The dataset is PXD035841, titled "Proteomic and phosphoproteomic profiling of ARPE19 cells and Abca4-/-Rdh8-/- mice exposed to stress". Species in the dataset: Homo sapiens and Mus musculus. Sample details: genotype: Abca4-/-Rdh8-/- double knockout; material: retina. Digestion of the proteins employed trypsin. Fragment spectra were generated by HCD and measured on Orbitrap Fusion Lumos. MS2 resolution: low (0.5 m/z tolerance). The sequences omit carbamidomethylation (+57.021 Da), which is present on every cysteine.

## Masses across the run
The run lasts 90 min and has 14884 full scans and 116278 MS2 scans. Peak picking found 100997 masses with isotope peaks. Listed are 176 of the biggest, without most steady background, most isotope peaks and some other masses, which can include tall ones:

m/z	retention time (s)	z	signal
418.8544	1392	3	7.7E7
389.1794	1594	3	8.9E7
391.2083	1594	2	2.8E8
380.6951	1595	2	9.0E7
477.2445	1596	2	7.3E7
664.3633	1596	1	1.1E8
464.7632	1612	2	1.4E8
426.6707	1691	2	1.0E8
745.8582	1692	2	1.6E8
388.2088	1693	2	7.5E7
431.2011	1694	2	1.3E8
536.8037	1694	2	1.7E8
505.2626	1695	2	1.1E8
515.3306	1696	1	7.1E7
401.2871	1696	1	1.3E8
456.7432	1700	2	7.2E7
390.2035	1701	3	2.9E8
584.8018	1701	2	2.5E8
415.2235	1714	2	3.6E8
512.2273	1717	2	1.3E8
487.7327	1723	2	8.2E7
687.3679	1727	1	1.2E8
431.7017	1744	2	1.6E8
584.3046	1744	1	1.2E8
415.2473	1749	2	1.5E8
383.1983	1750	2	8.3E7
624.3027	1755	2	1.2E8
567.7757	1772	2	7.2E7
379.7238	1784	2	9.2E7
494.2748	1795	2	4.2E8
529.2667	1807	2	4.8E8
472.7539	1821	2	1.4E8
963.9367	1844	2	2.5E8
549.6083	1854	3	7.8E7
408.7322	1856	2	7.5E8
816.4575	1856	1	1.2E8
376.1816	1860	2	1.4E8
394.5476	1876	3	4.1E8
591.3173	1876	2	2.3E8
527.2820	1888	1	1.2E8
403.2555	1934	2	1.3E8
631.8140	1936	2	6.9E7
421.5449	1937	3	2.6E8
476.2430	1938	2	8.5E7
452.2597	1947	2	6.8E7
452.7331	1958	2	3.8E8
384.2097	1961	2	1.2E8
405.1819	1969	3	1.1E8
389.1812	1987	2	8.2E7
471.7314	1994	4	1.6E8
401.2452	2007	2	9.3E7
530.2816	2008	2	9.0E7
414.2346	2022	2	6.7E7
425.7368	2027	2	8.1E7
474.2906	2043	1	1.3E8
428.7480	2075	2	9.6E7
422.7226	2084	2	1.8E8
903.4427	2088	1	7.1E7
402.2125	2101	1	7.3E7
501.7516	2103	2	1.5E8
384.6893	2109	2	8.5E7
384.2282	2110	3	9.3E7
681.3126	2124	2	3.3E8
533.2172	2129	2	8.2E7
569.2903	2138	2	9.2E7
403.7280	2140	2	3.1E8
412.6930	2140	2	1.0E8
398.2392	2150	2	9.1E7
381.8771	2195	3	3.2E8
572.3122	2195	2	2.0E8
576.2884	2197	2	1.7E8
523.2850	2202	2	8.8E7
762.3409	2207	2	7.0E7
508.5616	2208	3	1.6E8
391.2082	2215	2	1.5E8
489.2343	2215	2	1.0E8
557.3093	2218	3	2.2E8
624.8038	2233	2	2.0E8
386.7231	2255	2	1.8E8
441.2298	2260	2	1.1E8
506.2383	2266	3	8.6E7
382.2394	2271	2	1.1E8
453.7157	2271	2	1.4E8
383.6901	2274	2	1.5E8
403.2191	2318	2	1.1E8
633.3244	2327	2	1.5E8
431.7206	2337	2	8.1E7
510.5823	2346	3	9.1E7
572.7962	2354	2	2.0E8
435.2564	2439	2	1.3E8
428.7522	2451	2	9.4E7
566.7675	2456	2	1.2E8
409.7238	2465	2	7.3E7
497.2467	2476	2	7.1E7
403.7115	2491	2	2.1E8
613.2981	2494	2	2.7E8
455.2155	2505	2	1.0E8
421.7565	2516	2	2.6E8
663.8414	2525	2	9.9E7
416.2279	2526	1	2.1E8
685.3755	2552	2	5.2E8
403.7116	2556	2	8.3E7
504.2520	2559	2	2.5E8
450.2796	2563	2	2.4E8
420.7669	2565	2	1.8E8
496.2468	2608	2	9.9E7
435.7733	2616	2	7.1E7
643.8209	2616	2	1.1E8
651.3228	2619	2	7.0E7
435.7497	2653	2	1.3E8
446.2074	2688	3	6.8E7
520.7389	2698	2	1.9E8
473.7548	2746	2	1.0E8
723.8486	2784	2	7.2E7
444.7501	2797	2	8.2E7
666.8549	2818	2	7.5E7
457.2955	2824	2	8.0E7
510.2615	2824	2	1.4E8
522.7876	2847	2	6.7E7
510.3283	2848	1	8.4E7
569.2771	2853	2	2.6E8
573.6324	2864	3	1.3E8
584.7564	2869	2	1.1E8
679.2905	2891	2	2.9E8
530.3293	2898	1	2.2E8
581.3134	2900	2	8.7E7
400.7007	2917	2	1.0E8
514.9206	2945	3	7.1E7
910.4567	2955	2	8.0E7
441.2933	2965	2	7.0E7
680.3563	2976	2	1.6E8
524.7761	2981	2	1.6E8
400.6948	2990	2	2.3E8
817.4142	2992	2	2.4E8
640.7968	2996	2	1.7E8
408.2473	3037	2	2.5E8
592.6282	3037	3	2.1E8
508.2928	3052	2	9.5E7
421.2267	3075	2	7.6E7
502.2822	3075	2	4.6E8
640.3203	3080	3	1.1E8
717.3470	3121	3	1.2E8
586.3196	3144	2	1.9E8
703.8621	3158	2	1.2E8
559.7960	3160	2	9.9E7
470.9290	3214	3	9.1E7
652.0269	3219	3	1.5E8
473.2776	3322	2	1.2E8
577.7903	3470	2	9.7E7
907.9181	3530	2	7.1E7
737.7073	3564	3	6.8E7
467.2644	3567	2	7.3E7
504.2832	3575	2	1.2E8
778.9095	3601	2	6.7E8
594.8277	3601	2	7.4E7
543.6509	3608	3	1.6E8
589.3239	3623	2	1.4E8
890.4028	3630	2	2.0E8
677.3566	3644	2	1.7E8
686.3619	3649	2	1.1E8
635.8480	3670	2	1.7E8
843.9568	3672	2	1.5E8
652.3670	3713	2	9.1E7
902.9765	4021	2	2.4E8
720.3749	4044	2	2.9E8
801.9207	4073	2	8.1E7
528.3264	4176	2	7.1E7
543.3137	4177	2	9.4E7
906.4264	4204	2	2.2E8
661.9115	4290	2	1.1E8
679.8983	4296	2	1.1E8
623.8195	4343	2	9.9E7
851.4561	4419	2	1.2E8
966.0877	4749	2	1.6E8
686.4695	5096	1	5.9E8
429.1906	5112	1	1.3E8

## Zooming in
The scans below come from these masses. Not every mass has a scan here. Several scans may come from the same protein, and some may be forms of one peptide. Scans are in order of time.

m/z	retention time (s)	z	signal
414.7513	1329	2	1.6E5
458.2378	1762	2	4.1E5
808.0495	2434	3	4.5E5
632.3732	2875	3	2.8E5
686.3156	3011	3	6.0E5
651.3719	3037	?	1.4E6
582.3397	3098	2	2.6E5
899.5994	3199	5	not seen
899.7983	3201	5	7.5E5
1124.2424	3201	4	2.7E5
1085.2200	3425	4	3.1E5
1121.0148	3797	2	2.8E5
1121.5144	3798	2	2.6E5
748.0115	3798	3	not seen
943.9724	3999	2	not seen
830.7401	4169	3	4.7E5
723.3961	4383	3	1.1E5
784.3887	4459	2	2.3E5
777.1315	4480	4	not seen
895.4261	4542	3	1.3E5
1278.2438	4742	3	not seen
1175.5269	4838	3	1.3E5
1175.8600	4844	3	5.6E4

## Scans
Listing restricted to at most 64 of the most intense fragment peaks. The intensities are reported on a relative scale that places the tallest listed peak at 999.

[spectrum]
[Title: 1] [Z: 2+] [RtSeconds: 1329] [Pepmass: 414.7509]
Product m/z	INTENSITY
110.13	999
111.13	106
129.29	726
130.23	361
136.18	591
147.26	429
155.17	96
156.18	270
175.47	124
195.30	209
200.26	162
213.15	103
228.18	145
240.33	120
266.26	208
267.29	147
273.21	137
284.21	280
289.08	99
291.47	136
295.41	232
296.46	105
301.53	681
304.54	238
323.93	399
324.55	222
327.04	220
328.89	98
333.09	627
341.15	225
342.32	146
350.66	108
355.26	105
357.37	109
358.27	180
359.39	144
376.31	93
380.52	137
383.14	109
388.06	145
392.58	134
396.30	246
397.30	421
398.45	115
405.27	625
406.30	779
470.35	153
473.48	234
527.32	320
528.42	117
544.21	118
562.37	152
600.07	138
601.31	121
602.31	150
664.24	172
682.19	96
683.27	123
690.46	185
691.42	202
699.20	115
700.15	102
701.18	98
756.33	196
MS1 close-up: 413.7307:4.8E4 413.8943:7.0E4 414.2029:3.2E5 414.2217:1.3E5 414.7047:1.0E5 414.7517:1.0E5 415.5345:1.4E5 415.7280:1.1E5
Rank 1: KVVGSGGPK
P(correct): 95%
Source protein: HEAT repeat-containing protein 1 (Heatr1, G3X9B1)
Labelled peaks:
129.29: y_1-H2O
147.26: y_1
200.26: a_2
228.18: b_2
301.53: y_7^2 or y_3
358.27: y_4

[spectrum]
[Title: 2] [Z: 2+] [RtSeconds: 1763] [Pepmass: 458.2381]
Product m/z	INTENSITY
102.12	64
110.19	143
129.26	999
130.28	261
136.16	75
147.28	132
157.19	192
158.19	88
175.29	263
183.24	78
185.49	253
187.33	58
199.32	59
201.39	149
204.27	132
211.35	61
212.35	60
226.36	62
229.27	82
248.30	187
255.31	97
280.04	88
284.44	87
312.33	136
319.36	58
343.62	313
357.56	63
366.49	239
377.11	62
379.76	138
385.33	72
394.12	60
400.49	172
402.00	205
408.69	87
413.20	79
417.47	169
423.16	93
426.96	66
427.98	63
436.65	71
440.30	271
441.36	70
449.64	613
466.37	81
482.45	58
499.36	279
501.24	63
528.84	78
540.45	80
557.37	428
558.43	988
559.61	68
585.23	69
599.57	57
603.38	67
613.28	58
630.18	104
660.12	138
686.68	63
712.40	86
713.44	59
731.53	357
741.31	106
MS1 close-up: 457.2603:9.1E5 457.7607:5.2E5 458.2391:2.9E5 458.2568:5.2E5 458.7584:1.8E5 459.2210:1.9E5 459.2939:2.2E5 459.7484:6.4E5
Rank 1: LAAGHFDGK
P(correct): 99%
Source protein: NmrA-like family domain-containing protein 1 (Nmral1, Q8K2T1)
Labelled peaks:
110.19: Imm-H
129.26: y_1-H2O
147.28: y_1
157.19: a_2
187.33: y_2-NH3
204.27: y_2
319.36: y_3
366.49: y_7^2
402.00: y_8^2
449.64: precursor-H2O^2
466.37: y_4
603.38: y_5
712.40: b_7
731.53: y_7

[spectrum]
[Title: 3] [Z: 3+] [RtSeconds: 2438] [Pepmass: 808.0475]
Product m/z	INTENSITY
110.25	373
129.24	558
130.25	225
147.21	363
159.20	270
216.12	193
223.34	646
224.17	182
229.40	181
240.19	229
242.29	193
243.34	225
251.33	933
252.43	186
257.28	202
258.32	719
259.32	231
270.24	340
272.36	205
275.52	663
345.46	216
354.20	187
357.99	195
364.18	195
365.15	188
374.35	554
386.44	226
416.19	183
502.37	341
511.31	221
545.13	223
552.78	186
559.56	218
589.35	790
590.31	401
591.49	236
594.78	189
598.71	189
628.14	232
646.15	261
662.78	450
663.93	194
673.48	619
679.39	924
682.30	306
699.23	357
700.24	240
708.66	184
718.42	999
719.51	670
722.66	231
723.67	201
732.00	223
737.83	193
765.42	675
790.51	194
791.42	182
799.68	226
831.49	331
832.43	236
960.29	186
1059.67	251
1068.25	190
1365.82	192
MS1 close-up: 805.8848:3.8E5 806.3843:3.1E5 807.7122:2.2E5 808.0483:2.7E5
Rank 1: ASEQETAKEEDGSVELESQVQK picked at isotope +1
P(correct): 85%
Source protein: Protein ARK2N (Ark2n, Q8BH50)
Labelled peaks:
129.24: y_1-H2O
147.21: y_1
159.20: b_2
257.28: y_2-H2O
374.35: y_3
416.19: b_4
502.37: y_4
589.35: y_5
590.31: y_5 iso1
718.42: y_6
831.49: y_7
1059.67: y_9

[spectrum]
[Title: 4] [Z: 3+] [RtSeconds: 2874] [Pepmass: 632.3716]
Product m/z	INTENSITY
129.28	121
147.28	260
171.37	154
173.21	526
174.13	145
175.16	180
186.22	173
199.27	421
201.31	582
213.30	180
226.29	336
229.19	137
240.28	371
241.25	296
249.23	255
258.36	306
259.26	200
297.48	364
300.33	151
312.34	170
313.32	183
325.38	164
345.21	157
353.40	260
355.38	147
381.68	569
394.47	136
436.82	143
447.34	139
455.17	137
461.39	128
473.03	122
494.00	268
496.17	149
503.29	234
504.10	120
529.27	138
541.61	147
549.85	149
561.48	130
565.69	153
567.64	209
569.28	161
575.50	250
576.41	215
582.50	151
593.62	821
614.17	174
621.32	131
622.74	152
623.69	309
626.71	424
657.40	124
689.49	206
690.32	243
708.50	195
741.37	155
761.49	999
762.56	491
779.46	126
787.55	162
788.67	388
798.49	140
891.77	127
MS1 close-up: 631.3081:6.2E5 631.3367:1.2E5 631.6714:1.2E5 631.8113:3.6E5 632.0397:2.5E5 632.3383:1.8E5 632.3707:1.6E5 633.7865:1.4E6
Rank 1: SIVIRPLEPQPAPHLAR picked at isotope +1
P(correct): 85%
Close rivals: SIVIRPLEPQ(+0.98)PAPHLAR, 5%
Source protein: 116 kDa U5 small nuclear ribonucleoprotein component (Eftud2, O08810)
Labelled peaks, taking the likeliest candidate:
173.21: a_2
175.16: y_1
201.31: b_2
297.48: y_8^3 or y_5^2
300.33: b_3
455.17: b_8^2
494.00: y_9^2
567.64: b_10^2
575.50: y_5-H2O
593.62: y_5
761.49: y_7
762.56: y_7 iso1
779.46: b_7

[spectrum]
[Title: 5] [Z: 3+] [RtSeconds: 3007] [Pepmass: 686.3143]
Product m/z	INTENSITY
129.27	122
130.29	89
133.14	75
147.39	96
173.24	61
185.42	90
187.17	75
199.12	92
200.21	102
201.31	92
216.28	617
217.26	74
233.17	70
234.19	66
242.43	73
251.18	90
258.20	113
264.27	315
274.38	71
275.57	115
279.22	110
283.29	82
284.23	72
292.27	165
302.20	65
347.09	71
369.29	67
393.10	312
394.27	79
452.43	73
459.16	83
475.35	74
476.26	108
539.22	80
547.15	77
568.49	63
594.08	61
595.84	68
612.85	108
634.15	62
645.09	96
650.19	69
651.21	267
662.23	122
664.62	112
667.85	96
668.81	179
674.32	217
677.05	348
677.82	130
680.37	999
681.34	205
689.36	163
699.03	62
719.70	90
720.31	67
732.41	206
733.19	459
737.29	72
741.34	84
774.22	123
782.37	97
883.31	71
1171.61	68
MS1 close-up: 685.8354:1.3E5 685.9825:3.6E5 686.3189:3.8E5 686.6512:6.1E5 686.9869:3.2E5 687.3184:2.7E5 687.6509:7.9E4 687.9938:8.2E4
Rank 1: CMTTVSWDGDKLQCVQK picked at isotope +1
P(correct): 75%
Source protein: Retinol-binding protein 1 (Rbp1, Q00915), if the peptide is right
Labelled peaks:
133.14: a_1
147.39: y_1
258.20: y_2-NH3
264.27: a_2
292.27: b_2
393.10: b_3
394.27: b_3 iso1
452.43: y_7^2
476.26: b_4-H2O
568.49: b_10-H2O^2
595.84: y_10^2
662.23: y_5 or b_6-H2O
732.41: y_12^2
782.37: y_13^2

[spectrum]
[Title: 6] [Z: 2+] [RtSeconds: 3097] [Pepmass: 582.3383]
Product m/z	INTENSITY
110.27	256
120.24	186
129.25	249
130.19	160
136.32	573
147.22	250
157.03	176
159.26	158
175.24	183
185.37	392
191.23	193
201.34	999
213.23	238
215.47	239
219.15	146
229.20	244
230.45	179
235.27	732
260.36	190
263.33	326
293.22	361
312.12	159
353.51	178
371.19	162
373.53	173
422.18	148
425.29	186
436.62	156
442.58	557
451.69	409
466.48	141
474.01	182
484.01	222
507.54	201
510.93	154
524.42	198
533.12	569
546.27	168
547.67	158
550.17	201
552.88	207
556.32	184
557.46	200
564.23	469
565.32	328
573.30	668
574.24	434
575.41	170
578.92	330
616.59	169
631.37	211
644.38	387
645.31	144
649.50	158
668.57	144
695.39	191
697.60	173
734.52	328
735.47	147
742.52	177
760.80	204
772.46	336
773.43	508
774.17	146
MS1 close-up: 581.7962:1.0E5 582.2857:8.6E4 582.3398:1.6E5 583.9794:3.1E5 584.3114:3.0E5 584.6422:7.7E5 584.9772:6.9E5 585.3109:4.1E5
Rank 1: VYQEASIILK
P(correct): 99%
Source protein: Phospholipid-transporting ATPase IB (Atp8a2, P98200)
Labelled peaks:
136.32: Imm-Y
147.22: y_1
235.27: a_2
263.33: b_2
451.69: y_8^2
533.12: y_9^2
644.38: y_6
645.31: y_6 iso1
773.43: y_7

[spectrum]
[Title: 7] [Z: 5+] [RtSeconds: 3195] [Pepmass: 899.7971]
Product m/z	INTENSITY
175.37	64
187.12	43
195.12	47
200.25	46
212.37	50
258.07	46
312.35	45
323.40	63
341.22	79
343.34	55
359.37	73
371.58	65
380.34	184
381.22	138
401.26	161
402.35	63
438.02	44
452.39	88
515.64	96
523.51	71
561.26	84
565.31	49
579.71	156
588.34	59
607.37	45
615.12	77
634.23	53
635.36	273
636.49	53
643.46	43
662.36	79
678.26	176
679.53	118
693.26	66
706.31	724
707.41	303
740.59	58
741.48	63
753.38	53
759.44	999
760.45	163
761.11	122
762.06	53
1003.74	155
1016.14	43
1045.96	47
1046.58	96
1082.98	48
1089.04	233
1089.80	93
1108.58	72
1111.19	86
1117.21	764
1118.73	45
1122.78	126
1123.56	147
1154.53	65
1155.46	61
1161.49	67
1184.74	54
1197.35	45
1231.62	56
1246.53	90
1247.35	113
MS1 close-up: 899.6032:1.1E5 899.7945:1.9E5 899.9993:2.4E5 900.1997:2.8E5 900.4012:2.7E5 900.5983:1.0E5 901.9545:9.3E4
Rank 1: RADYEAPPQEAGVQCSCQHHAVWEEAQETLAADPTCPER picked at isotope +1
P(correct): 70%
Close rivals: RADYEAPPQ(+0.98)EAGVQCSCQHHAVWEEAQETLAADPTCPER, 10%
Source protein: LBH domain containing 1 (Lbhd1, A0A087WPA0), if the peptide is right
Labelled peaks, taking the likeliest candidate:
200.25: a_2
343.34: b_3
380.34: y_6^2
401.26: y_3
561.26: y_4
565.31: y_10^2
579.71: b_10^2
635.36: b_5
636.49: b_5 iso1
643.46: b_12^2
662.36: y_5
678.26: a_6
706.31: b_6
707.41: b_6 iso1
759.44: y_6
760.45: y_6 iso1
1089.04: b_28^3
1122.78: b_29^3
1161.49: b_20^2
1246.53: b_22^2

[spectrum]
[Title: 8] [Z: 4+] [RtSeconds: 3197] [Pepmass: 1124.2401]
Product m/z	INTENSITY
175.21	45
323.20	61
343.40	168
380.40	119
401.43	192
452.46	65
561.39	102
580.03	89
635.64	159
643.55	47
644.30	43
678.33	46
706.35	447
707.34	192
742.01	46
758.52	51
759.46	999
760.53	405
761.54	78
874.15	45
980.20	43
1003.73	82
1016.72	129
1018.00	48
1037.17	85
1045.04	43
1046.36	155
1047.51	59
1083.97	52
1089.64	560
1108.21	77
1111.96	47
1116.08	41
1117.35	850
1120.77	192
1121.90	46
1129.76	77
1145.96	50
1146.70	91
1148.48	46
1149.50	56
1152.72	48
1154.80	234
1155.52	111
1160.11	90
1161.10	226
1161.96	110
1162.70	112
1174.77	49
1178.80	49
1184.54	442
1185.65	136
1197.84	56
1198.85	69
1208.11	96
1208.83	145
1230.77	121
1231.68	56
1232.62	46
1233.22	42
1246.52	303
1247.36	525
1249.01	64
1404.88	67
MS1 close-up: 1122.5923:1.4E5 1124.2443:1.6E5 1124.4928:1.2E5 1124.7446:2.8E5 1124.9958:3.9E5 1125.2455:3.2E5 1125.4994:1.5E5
Rank 1: RADYEAPPQEAGVQCSCQHHAVWEEAQETLAADPTCPER
P(correct): 90%
Source protein: LBH domain containing 1 (Lbhd1, A0A087WPA0)
Labelled peaks:
175.21: y_1
343.40: b_3
380.40: y_6^2
401.43: y_3
561.39: y_4
635.64: b_5
643.55: b_12^2
706.35: b_6
707.34: b_6 iso1
759.46: y_6
760.53: y_6 iso1
1016.72: y_9
1129.76: y_10
1146.70: y_20-H2O^2
1152.72: b_20-H2O^2
1155.52: y_20^2
1230.77: y_11
1231.68: y_11 iso1

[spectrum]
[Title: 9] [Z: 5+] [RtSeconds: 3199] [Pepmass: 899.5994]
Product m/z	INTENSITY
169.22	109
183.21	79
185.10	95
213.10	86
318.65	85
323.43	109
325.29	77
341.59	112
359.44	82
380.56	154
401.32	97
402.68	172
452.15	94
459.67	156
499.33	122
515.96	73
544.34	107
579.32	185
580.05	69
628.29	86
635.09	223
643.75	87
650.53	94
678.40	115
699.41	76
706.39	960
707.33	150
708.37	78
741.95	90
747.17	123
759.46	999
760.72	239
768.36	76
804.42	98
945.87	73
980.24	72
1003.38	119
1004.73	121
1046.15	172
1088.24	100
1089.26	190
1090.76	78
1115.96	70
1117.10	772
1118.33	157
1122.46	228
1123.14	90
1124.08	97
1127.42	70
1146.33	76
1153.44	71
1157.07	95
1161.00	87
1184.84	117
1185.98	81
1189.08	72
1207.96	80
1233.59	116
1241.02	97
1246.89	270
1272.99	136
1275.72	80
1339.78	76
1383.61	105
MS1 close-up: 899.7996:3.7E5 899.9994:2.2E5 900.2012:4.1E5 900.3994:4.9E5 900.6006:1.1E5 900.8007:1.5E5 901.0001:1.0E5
Same neutral mass as scan 8, in a different charge state and at about the same time. Recurring here: that scan's b_6, b_12^2, y_3, y_6 and y_6^2.
Rank 1: RADYEAPPQEAGVQCSCQHHAVWEEAQETLAADPTCPER
P(correct): 90%
Source protein: LBH domain containing 1 (Lbhd1, A0A087WPA0)
Labelled peaks:
325.29: b_3-H2O
380.56: y_6^2
401.32: y_3
544.34: y_4-NH3
579.32: b_10^2
643.75: b_12^2
678.40: a_6
706.39: b_6
707.33: b_6 iso1
759.46: y_6
1003.38: b_26^3
1046.15: b_27^3
1207.96: b_32^3
1246.89: b_22^2
1339.78: b_23^2

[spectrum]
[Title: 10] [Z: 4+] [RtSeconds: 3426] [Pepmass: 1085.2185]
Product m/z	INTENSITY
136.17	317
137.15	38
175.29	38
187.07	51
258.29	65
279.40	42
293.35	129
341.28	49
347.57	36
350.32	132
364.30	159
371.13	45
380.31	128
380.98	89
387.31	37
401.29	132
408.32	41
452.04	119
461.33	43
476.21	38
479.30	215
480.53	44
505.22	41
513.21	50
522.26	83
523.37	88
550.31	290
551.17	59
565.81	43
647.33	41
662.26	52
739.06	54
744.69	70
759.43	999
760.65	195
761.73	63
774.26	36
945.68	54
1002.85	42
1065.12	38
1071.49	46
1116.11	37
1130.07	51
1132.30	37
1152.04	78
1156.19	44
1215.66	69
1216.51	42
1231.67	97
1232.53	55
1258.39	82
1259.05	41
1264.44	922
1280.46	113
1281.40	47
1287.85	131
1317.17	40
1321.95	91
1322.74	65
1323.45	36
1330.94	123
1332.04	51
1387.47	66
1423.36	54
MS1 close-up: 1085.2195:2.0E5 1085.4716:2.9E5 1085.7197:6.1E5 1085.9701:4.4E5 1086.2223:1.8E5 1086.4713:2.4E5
Relative to scan 8, this peptide measures about 156.09 Da lighter. Recurring here: that scan's y_1, y_3, y_6 and y_6^2. Shifted by that mass: scan 8's b_3 to 187.07 (b_2 here), b_5 to 479.30 (b_4 here), b_6 to 550.31 (b_5 here).
Rank 1: ADYEAPPQEAGVQCSCQHHAVWEEAQETLAADPTCPER
P(correct): 90%
Source protein: LBH domain containing 1 (Lbhd1, A0A087WPA0)
Labelled peaks:
136.17: Imm-Y
175.29: y_1
187.07: b_2
350.32: b_3
380.31: y_6^2
401.29: y_3
461.33: b_4-H2O
479.30: b_4
522.26: a_5
550.31: b_5
551.17: b_5 iso1
647.33: b_6
662.26: y_5
759.43: y_6
1231.67: y_32^3
1317.17: b_23-H2O^2

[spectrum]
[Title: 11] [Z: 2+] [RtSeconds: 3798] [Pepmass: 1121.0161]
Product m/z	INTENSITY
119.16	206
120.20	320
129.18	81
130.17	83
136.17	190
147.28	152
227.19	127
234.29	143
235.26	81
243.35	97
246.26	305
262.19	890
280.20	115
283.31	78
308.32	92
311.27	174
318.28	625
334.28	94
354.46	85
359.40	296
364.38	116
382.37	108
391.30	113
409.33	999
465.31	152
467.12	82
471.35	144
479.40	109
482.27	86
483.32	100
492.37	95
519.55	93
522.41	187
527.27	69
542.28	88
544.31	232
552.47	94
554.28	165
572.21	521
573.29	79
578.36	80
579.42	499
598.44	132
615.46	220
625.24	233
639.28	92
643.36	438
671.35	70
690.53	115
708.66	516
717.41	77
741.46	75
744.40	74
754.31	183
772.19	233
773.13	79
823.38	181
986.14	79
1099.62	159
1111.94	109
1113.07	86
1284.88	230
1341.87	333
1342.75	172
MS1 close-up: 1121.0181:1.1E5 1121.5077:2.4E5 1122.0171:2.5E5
Rank 1: TCFYAEQGGQIYDEGYLVK
P(correct): 99%
Source protein: Alanine--tRNA ligase, cytoplasmic (Aars1, Q8BGQ7)
Labelled peaks:
120.20: Imm-F
129.18: y_1-H2O
130.17: y_1-NH3
136.17: Imm-Y
147.28: y_1
234.29: a_2
246.26: y_2
262.19: b_2
359.40: y_3
391.30: b_3-H2O
409.33: b_3
522.41: y_4
544.31: a_4
554.28: b_4-H2O
572.21: b_4
573.29: b_4 iso1
579.42: y_5
615.46: a_5
625.24: b_5-H2O
643.36: b_5
671.35: y_12^2
690.53: y_6-H2O
708.66: y_6
744.40: a_6
754.31: b_6-H2O
772.19: b_6
773.13: b_6 iso1
823.38: y_7
1099.62: y_9
1111.94: precursor-H2O^2
1284.88: y_11
1341.87: y_12
1342.75: y_12 iso1

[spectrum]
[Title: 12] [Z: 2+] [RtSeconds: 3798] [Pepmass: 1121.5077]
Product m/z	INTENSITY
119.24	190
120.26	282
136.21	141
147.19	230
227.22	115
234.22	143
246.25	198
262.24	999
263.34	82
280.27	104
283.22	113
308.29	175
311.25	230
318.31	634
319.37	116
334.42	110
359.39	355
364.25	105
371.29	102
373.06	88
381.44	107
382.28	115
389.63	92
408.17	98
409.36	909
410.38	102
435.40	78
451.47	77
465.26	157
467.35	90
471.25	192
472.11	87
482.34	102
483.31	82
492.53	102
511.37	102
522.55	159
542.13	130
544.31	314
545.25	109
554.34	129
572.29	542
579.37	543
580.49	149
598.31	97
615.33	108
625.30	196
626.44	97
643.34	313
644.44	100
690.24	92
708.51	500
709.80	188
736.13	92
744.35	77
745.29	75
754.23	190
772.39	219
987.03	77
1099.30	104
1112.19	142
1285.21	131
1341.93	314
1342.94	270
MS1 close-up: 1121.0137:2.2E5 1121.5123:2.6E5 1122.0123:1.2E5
Compared with scan 11, the neutral mass is about 0.98 Da heavier. The peaks in common include that scan's b_5, b_6, y_1, y_2, y_3, y_4, y_5 and y_6.
Rank 1: TCFYAEQGGQ(+0.98)IYDEGYLVK
P(correct): 55%
Close rivals: TCFYAEQGGQIYDEGYLVK picked at isotope +1, 25%; TCFYAEQ(+0.98)GGQIYDEGYLVK, 20%
Source protein: Alanine--tRNA ligase, cytoplasmic (Aars1, Q8BGQ7)
Labelled peaks, taking the likeliest candidate:
120.26: Imm-F
136.21: Imm-Y
147.19: y_1
234.22: a_2
246.25: y_2
262.24: b_2
359.39: y_3
409.36: b_3
410.38: b_3 iso1
522.55: y_4
544.31: a_4
554.34: b_4-H2O
572.29: b_4
579.37: y_5
580.49: y_5 iso1
615.33: a_5
625.30: b_5-H2O
626.44: b_5-H2O iso1
643.34: b_5
644.44: b_5 iso1
708.51: y_6
736.13: y_13^2
744.35: a_6
772.39: b_6

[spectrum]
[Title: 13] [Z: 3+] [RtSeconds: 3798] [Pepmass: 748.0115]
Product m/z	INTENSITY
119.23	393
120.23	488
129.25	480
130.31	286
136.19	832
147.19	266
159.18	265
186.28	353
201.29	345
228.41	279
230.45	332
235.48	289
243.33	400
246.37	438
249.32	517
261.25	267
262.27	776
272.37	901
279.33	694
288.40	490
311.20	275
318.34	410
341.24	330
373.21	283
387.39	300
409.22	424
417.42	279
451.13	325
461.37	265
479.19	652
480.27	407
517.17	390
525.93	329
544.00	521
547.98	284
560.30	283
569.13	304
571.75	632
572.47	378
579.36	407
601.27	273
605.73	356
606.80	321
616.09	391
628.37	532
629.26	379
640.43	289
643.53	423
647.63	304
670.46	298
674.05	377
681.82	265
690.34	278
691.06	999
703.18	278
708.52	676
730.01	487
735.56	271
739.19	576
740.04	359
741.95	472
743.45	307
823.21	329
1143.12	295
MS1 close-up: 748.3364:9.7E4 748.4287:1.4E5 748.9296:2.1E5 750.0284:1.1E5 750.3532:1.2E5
Rank 1: TCFYAEQGGQIYDEGYLVK picked at isotope +1
P(correct): 90%
Source protein: Alanine--tRNA ligase, cytoplasmic (Aars1, Q8BGQ7)
Labelled peaks:
120.23: Imm-F
129.25: y_1-H2O
136.19: Imm-Y
147.19: y_1
228.41: y_2-H2O
246.37: y_2
262.27: b_2
409.22: b_3
571.75: b_10^2
579.36: y_5
628.37: b_11^2
708.52: y_6
735.56: y_13^2
741.95: precursor-H2O^3

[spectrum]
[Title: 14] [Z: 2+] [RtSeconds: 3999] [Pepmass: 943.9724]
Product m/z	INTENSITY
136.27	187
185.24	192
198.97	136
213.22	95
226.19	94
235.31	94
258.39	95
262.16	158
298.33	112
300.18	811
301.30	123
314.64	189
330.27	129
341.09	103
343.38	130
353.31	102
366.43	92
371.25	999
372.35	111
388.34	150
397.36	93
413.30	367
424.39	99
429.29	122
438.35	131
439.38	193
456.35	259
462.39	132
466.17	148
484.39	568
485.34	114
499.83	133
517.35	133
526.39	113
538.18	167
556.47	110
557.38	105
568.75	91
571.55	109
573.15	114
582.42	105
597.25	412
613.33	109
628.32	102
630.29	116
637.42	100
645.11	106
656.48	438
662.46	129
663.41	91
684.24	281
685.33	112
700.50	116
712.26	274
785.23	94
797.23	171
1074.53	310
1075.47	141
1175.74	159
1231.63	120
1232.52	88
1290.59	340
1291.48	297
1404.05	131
Rank 1: ADLALIDTPDAESIAESR
P(correct): 99%
Source protein: Multiple PDZ domain protein (Mpdz, Q8VBX6)
Labelled peaks:
262.16: y_2
300.18: b_3
371.25: b_4
372.35: b_4 iso1
456.35: a_5
462.39: y_4
484.39: b_5
485.34: b_5 iso1
597.25: b_6
662.46: y_6
1074.53: y_10
1075.47: y_10 iso1
1290.59: y_12
1291.48: y_12 iso1

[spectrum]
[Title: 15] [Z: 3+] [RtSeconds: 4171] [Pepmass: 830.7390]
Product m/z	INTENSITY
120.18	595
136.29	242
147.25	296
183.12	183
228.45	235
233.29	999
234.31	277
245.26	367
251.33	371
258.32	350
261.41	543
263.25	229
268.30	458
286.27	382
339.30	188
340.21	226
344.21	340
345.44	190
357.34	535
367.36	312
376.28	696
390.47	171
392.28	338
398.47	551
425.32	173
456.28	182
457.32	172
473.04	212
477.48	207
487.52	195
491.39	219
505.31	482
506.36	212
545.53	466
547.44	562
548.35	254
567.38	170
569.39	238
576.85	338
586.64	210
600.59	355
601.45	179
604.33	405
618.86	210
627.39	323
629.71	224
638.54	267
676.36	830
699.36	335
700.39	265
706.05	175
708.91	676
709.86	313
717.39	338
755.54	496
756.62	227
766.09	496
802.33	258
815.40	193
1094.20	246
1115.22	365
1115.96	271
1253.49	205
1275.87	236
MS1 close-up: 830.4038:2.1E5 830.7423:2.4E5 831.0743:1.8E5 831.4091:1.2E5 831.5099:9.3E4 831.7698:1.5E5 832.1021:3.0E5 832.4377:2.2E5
Rank 1: LFDEVQEVIYCPAAVHNDLEK picked at isotope +1
P(correct): 85%
Source protein: Secernin-3 (Scrn3, Q3TMH2)
Labelled peaks:
120.18: Imm-F
136.29: Imm-Y
147.25: y_1
233.29: a_2
376.28: b_3
473.04: y_12^3
505.31: b_4
506.36: b_4 iso1
547.44: y_10^2
604.33: b_5
627.39: y_11^2
629.71: y_16^3
708.91: y_12^2
755.54: y_6
756.62: y_6 iso1
815.40: y_14^2
1115.22: y_19^2

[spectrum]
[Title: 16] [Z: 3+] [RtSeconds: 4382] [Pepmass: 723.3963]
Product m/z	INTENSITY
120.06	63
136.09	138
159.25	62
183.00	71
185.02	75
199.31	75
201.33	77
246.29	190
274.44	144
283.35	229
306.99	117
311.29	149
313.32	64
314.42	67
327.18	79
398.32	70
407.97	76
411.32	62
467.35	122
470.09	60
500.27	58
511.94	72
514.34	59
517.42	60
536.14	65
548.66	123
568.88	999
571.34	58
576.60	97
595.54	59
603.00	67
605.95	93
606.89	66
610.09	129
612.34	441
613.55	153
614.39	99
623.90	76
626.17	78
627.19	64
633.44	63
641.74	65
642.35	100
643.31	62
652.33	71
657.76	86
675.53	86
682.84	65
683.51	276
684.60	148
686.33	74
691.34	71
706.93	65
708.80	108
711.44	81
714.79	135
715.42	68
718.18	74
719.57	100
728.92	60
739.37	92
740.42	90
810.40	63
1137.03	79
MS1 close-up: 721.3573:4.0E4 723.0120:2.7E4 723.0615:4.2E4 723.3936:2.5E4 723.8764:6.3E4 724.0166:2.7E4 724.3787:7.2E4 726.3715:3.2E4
Rank 1: CLPQIQLYGPTNVAPIINR picked at isotope +1
P(correct): 75%
Close rivals: CLPQ(+0.98)IQLYGPTNVAPIINR, 5%
Source protein: Copine-6 (Cpne6, Q9Z140), if the peptide is right
Labelled peaks, taking the likeliest candidate:
136.09: Imm-Y
246.29: a_2
306.99: y_5^2 or b_5^2
576.60: y_11^2
612.34: y_5 or b_5
657.76: y_12^2
683.51: y_6
684.60: y_6 iso1
714.79: y_13^2

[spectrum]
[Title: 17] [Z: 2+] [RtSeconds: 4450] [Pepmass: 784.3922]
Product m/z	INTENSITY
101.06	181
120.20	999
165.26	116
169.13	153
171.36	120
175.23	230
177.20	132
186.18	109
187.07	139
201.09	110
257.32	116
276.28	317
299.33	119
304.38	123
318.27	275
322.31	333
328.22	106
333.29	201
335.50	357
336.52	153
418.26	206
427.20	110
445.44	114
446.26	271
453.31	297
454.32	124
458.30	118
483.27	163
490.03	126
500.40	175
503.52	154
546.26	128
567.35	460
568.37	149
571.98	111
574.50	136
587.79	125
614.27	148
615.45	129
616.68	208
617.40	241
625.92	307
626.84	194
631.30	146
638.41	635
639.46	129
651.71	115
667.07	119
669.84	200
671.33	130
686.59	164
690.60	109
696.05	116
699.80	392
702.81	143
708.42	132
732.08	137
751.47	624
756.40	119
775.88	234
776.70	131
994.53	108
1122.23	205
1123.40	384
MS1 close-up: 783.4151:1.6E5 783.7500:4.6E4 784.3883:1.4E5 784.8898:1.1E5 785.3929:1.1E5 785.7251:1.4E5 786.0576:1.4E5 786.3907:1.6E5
Rank 1: LGFQGAQDLANMFR
P(correct): 99%
Source protein: NmrA-like family domain-containing protein 1 (Nmral1, Q8K2T1)
Labelled peaks:
120.20: Imm-F
175.23: y_1
318.27: b_3
322.31: y_2
418.26: a_4
446.26: b_4
453.31: y_3
454.32: y_3 iso1
567.35: y_4
568.37: y_4 iso1
574.50: b_6
625.92: y_11^2
638.41: y_5
639.46: y_5 iso1
699.80: y_12^2
751.47: y_6
994.53: y_8

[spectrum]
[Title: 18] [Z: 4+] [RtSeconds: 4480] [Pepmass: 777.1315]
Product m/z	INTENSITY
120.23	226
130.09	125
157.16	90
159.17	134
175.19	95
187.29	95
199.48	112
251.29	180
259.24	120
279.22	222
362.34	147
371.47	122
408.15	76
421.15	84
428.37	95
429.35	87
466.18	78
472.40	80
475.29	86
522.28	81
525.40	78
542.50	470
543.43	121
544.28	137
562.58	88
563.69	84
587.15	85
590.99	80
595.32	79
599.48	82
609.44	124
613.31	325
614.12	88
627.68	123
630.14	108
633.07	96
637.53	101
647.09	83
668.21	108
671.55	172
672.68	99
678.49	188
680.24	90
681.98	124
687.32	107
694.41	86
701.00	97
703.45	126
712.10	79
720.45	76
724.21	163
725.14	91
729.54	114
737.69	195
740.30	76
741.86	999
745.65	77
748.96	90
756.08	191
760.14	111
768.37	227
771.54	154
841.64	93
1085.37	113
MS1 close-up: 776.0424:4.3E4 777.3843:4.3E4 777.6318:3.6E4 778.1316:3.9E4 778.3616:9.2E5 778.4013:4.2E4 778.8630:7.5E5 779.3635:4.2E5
Rank 1: FMEYPHFPPLSTFGGAEEEVVQAPQGIK
P(correct): 90%
Source protein: LBH domain containing 1 (Lbhd1, A0A087WPA0)
Labelled peaks:
120.23: Imm-F
251.29: a_2
279.22: b_2
371.47: y_7^2
408.15: b_3
421.15: y_8^2
428.37: y_4-NH3
542.50: y_5
543.43: y_5 iso1
595.32: y_6-H2O
599.48: y_11^2
613.31: y_6
614.12: y_6 iso1
668.21: b_5
741.86: y_7

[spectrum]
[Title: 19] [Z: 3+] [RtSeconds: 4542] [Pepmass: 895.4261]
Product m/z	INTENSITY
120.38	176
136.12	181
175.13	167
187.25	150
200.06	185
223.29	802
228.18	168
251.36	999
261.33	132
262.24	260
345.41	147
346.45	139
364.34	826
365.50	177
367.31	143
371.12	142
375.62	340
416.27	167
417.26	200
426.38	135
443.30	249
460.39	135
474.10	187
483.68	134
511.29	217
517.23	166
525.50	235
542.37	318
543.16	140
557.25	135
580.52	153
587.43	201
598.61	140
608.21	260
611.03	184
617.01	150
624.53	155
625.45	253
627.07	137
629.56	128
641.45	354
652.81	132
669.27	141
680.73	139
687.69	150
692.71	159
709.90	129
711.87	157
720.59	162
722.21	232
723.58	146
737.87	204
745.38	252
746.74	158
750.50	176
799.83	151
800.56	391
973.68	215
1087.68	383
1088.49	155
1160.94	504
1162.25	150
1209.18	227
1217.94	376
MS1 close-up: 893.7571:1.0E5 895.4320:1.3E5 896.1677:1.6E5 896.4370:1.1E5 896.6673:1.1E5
Rank 1: SYLFNIMDTPGHVN(+0.98)FSDEVTAGLR
P(correct): 90%
Source protein: 116 kDa U5 small nuclear ribonucleoprotein component (Eftud2, O08810)
Labelled peaks:
120.38: Imm-F
136.12: Imm-Y
175.13: y_1
223.29: a_2
251.36: b_2
345.41: y_3
364.34: b_3
365.50: b_3 iso1
416.27: y_4
511.29: b_4
517.23: y_5
625.45: b_5
687.69: y_19^3
723.58: y_13^2
745.38: y_7
800.56: y_15^2
1087.68: y_20^2
1160.94: y_21^2
1217.94: y_22^2

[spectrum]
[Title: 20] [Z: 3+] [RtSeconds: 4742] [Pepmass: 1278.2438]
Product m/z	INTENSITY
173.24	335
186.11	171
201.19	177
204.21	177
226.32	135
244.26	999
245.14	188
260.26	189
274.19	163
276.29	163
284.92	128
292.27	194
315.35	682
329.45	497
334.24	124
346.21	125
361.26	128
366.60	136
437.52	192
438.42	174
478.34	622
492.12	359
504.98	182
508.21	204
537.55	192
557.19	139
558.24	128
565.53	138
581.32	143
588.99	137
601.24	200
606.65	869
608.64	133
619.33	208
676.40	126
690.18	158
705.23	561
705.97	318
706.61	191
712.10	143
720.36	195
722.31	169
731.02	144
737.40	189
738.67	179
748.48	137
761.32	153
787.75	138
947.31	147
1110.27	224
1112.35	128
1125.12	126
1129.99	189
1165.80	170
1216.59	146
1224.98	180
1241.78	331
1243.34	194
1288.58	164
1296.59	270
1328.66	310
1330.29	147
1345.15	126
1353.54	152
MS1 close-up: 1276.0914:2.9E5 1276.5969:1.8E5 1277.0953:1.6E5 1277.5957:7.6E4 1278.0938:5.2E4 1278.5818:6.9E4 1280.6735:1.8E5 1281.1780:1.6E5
Rank 1: SIQYTDAGEYICTASN(+0.98)TIGQDSQSMYLEVQYAPK
P(correct): 30%
Close rivals: SIQYTDAGEYICTASNTIGQ(+0.98)DSQSMYLEVQYAPK, 25%; SIQYTDAGEYICTASNTIGQDSQ(+0.98)SMYLEVQYAPK, 15%
Source protein: a variant or close relative of Neural cell adhesion molecule 1 (Ncam1, P13595), if the peptide is right
Labelled peaks, taking the likeliest candidate:
173.24: a_2
201.19: b_2
226.32: y_2-H2O
244.26: y_2
315.35: y_3
329.45: b_3
478.34: y_4
492.12: b_4
606.65: y_5
705.23: y_6
1216.59: y_22^2
1241.78: y_10
1296.59: y_23^2 or b_24^2
1328.66: y_11
1353.54: y_24^2 or b_25-H2O^2

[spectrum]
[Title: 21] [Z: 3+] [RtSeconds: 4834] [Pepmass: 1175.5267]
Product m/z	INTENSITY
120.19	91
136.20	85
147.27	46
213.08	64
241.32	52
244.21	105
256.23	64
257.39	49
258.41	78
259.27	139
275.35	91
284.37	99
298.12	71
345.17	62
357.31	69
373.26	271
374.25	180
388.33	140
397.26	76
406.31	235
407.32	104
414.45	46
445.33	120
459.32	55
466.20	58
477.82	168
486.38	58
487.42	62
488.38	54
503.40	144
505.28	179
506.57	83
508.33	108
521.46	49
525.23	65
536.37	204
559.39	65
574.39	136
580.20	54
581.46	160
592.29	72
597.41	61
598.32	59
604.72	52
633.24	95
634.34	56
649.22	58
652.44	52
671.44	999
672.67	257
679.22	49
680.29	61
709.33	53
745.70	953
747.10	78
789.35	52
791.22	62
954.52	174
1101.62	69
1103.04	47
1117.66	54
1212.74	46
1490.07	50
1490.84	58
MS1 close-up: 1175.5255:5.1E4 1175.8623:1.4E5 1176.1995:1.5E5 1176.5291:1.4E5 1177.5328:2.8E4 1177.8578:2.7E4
Rank 1: EEFVSSQMYSTNYDQILPDCYPWPAEVQK
P(correct): 99%
Source protein: NADP-dependent malic enzyme (Me1, P06801)
Labelled peaks:
120.19: Imm-F
136.20: Imm-Y
147.27: y_1
259.27: b_2
275.35: y_2
357.31: y_3-NH3
388.33: b_3-H2O
406.31: b_3
477.82: y_8^2
486.38: y_4-NH3
487.42: b_4-H2O
503.40: y_4
505.28: b_4
559.39: y_9^2
574.39: y_5
592.29: b_5
671.44: y_6
679.22: b_6
745.70: y_12^2
789.35: b_7-H2O
954.52: y_8
1101.62: b_9
1117.66: y_9
1212.74: y_20^2

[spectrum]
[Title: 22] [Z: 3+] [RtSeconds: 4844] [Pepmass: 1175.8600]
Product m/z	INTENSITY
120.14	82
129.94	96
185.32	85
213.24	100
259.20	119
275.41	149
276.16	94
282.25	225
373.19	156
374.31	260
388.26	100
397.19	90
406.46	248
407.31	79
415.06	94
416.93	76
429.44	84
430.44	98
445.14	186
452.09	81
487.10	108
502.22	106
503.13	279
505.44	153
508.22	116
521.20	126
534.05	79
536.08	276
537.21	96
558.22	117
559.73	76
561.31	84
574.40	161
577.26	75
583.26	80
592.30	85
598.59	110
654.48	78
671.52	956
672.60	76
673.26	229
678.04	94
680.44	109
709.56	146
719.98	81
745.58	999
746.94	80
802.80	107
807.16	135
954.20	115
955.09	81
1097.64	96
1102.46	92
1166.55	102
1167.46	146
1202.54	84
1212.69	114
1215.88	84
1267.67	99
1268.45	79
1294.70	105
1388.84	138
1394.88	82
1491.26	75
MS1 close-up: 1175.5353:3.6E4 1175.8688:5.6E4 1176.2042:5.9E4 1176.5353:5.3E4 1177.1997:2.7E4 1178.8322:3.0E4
Rank 1: EEFVSSQMYSTNYDQILPDCYPWPAEVQK picked at isotope +1
P(correct): 40%
Close rivals: EEFVSSQMYSTN(+0.98)YDQILPDCYPWPAEVQK, 20%; EEFVSSQMYSTNYDQ(+0.98)ILPDCYPWPAEVQK, 10%; EEFVSSQ(+0.98)MYSTNYDQILPDCYPWPAEVQK, 5%
Source protein: NADP-dependent malic enzyme (Me1, P06801), if the peptide is right
Labelled peaks, taking the likeliest candidate:
120.14: Imm-F
259.20: b_2
275.41: y_2
374.31: y_3
388.26: b_3-H2O
429.44: y_7^2
503.13: y_4
505.44: b_4
559.73: y_9^2
574.40: y_5
592.30: b_5
654.48: y_6-NH3
671.52: y_6
672.60: y_6 iso1
745.58: y_12^2
1212.69: y_20^2

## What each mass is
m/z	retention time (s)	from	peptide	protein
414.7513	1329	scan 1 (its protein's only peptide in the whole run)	KVVGSGGPK	Heatr1 (rests on one peptide)
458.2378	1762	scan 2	LAAGHFDGK	Nmral1
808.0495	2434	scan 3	ASEQETAKEEDGSVELESQVQK picked at isotope +1	Ark2n
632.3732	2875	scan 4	SIVIRPLEPQPAPHLAR picked at isotope +1	Eftud2
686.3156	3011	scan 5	CMTTVSWDGDKLQCVQK picked at isotope +1 (uncertain)	Rbp1, if the peptide is right
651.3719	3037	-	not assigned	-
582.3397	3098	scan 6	VYQEASIILK	Atp8a2
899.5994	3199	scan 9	RADYEAPPQEAGVQCSCQHHAVWEEAQETLAADPTCPER	Lbhd1
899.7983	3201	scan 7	RADYEAPPQEAGVQCSCQHHAVWEEAQETLAADPTCPER picked at isotope +1 (uncertain)	Lbhd1, if the peptide is right
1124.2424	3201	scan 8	RADYEAPPQEAGVQCSCQHHAVWEEAQETLAADPTCPER	Lbhd1
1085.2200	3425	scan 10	ADYEAPPQEAGVQCSCQHHAVWEEAQETLAADPTCPER	Lbhd1
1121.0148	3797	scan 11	TCFYAEQGGQIYDEGYLVK	Aars1
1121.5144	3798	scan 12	TCFYAEQGGQ(+0.98)IYDEGYLVK (modification uncertain)	Aars1
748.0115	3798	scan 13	TCFYAEQGGQIYDEGYLVK picked at isotope +1	Aars1
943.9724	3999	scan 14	ADLALIDTPDAESIAESR	Mpdz
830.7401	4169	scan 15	LFDEVQEVIYCPAAVHNDLEK picked at isotope +1	Scrn3
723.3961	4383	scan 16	CLPQIQLYGPTNVAPIINR picked at isotope +1 (uncertain)	Cpne6, if the peptide is right
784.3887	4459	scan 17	LGFQGAQDLANMFR	Nmral1
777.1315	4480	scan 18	FMEYPHFPPLSTFGGAEEEVVQAPQGIK	Lbhd1
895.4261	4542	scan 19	SYLFNIMDTPGHVN(+0.98)FSDEVTAGLR	Eftud2
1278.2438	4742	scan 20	SIQYTDAGEYICTASN(+0.98)TIGQDSQSMYLEVQYAPK (only a guess)	a variant or close relative of Ncam1, if the peptide is right
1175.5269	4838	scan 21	EEFVSSQMYSTNYDQILPDCYPWPAEVQK	Me1
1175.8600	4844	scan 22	EEFVSSQMYSTNYDQILPDCYPWPAEVQK picked at isotope +1 (only a guess)	Me1, if the peptide is right

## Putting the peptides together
- Scans 2 and 17: 2 peptides of NmrA-like family domain-containing protein 1 (Nmral1, Q8K2T1). These scans cover residues 135-143 and 259-272 of its 309 residues.
- Scans 4 and 19: 2 peptides of 116 kDa U5 small nuclear ribonucleoprotein component (Eftud2, O08810). These scans cover residues 196-219 and 914-930 of its 971 residues.
- Scans 8, 9, 10 and 18: 3 peptides of LBH domain containing 1 (Lbhd1, A0A087WPA0). These scans cover residues 162-189 and 206-244 of its 259 residues. Scan 7 may belong here too.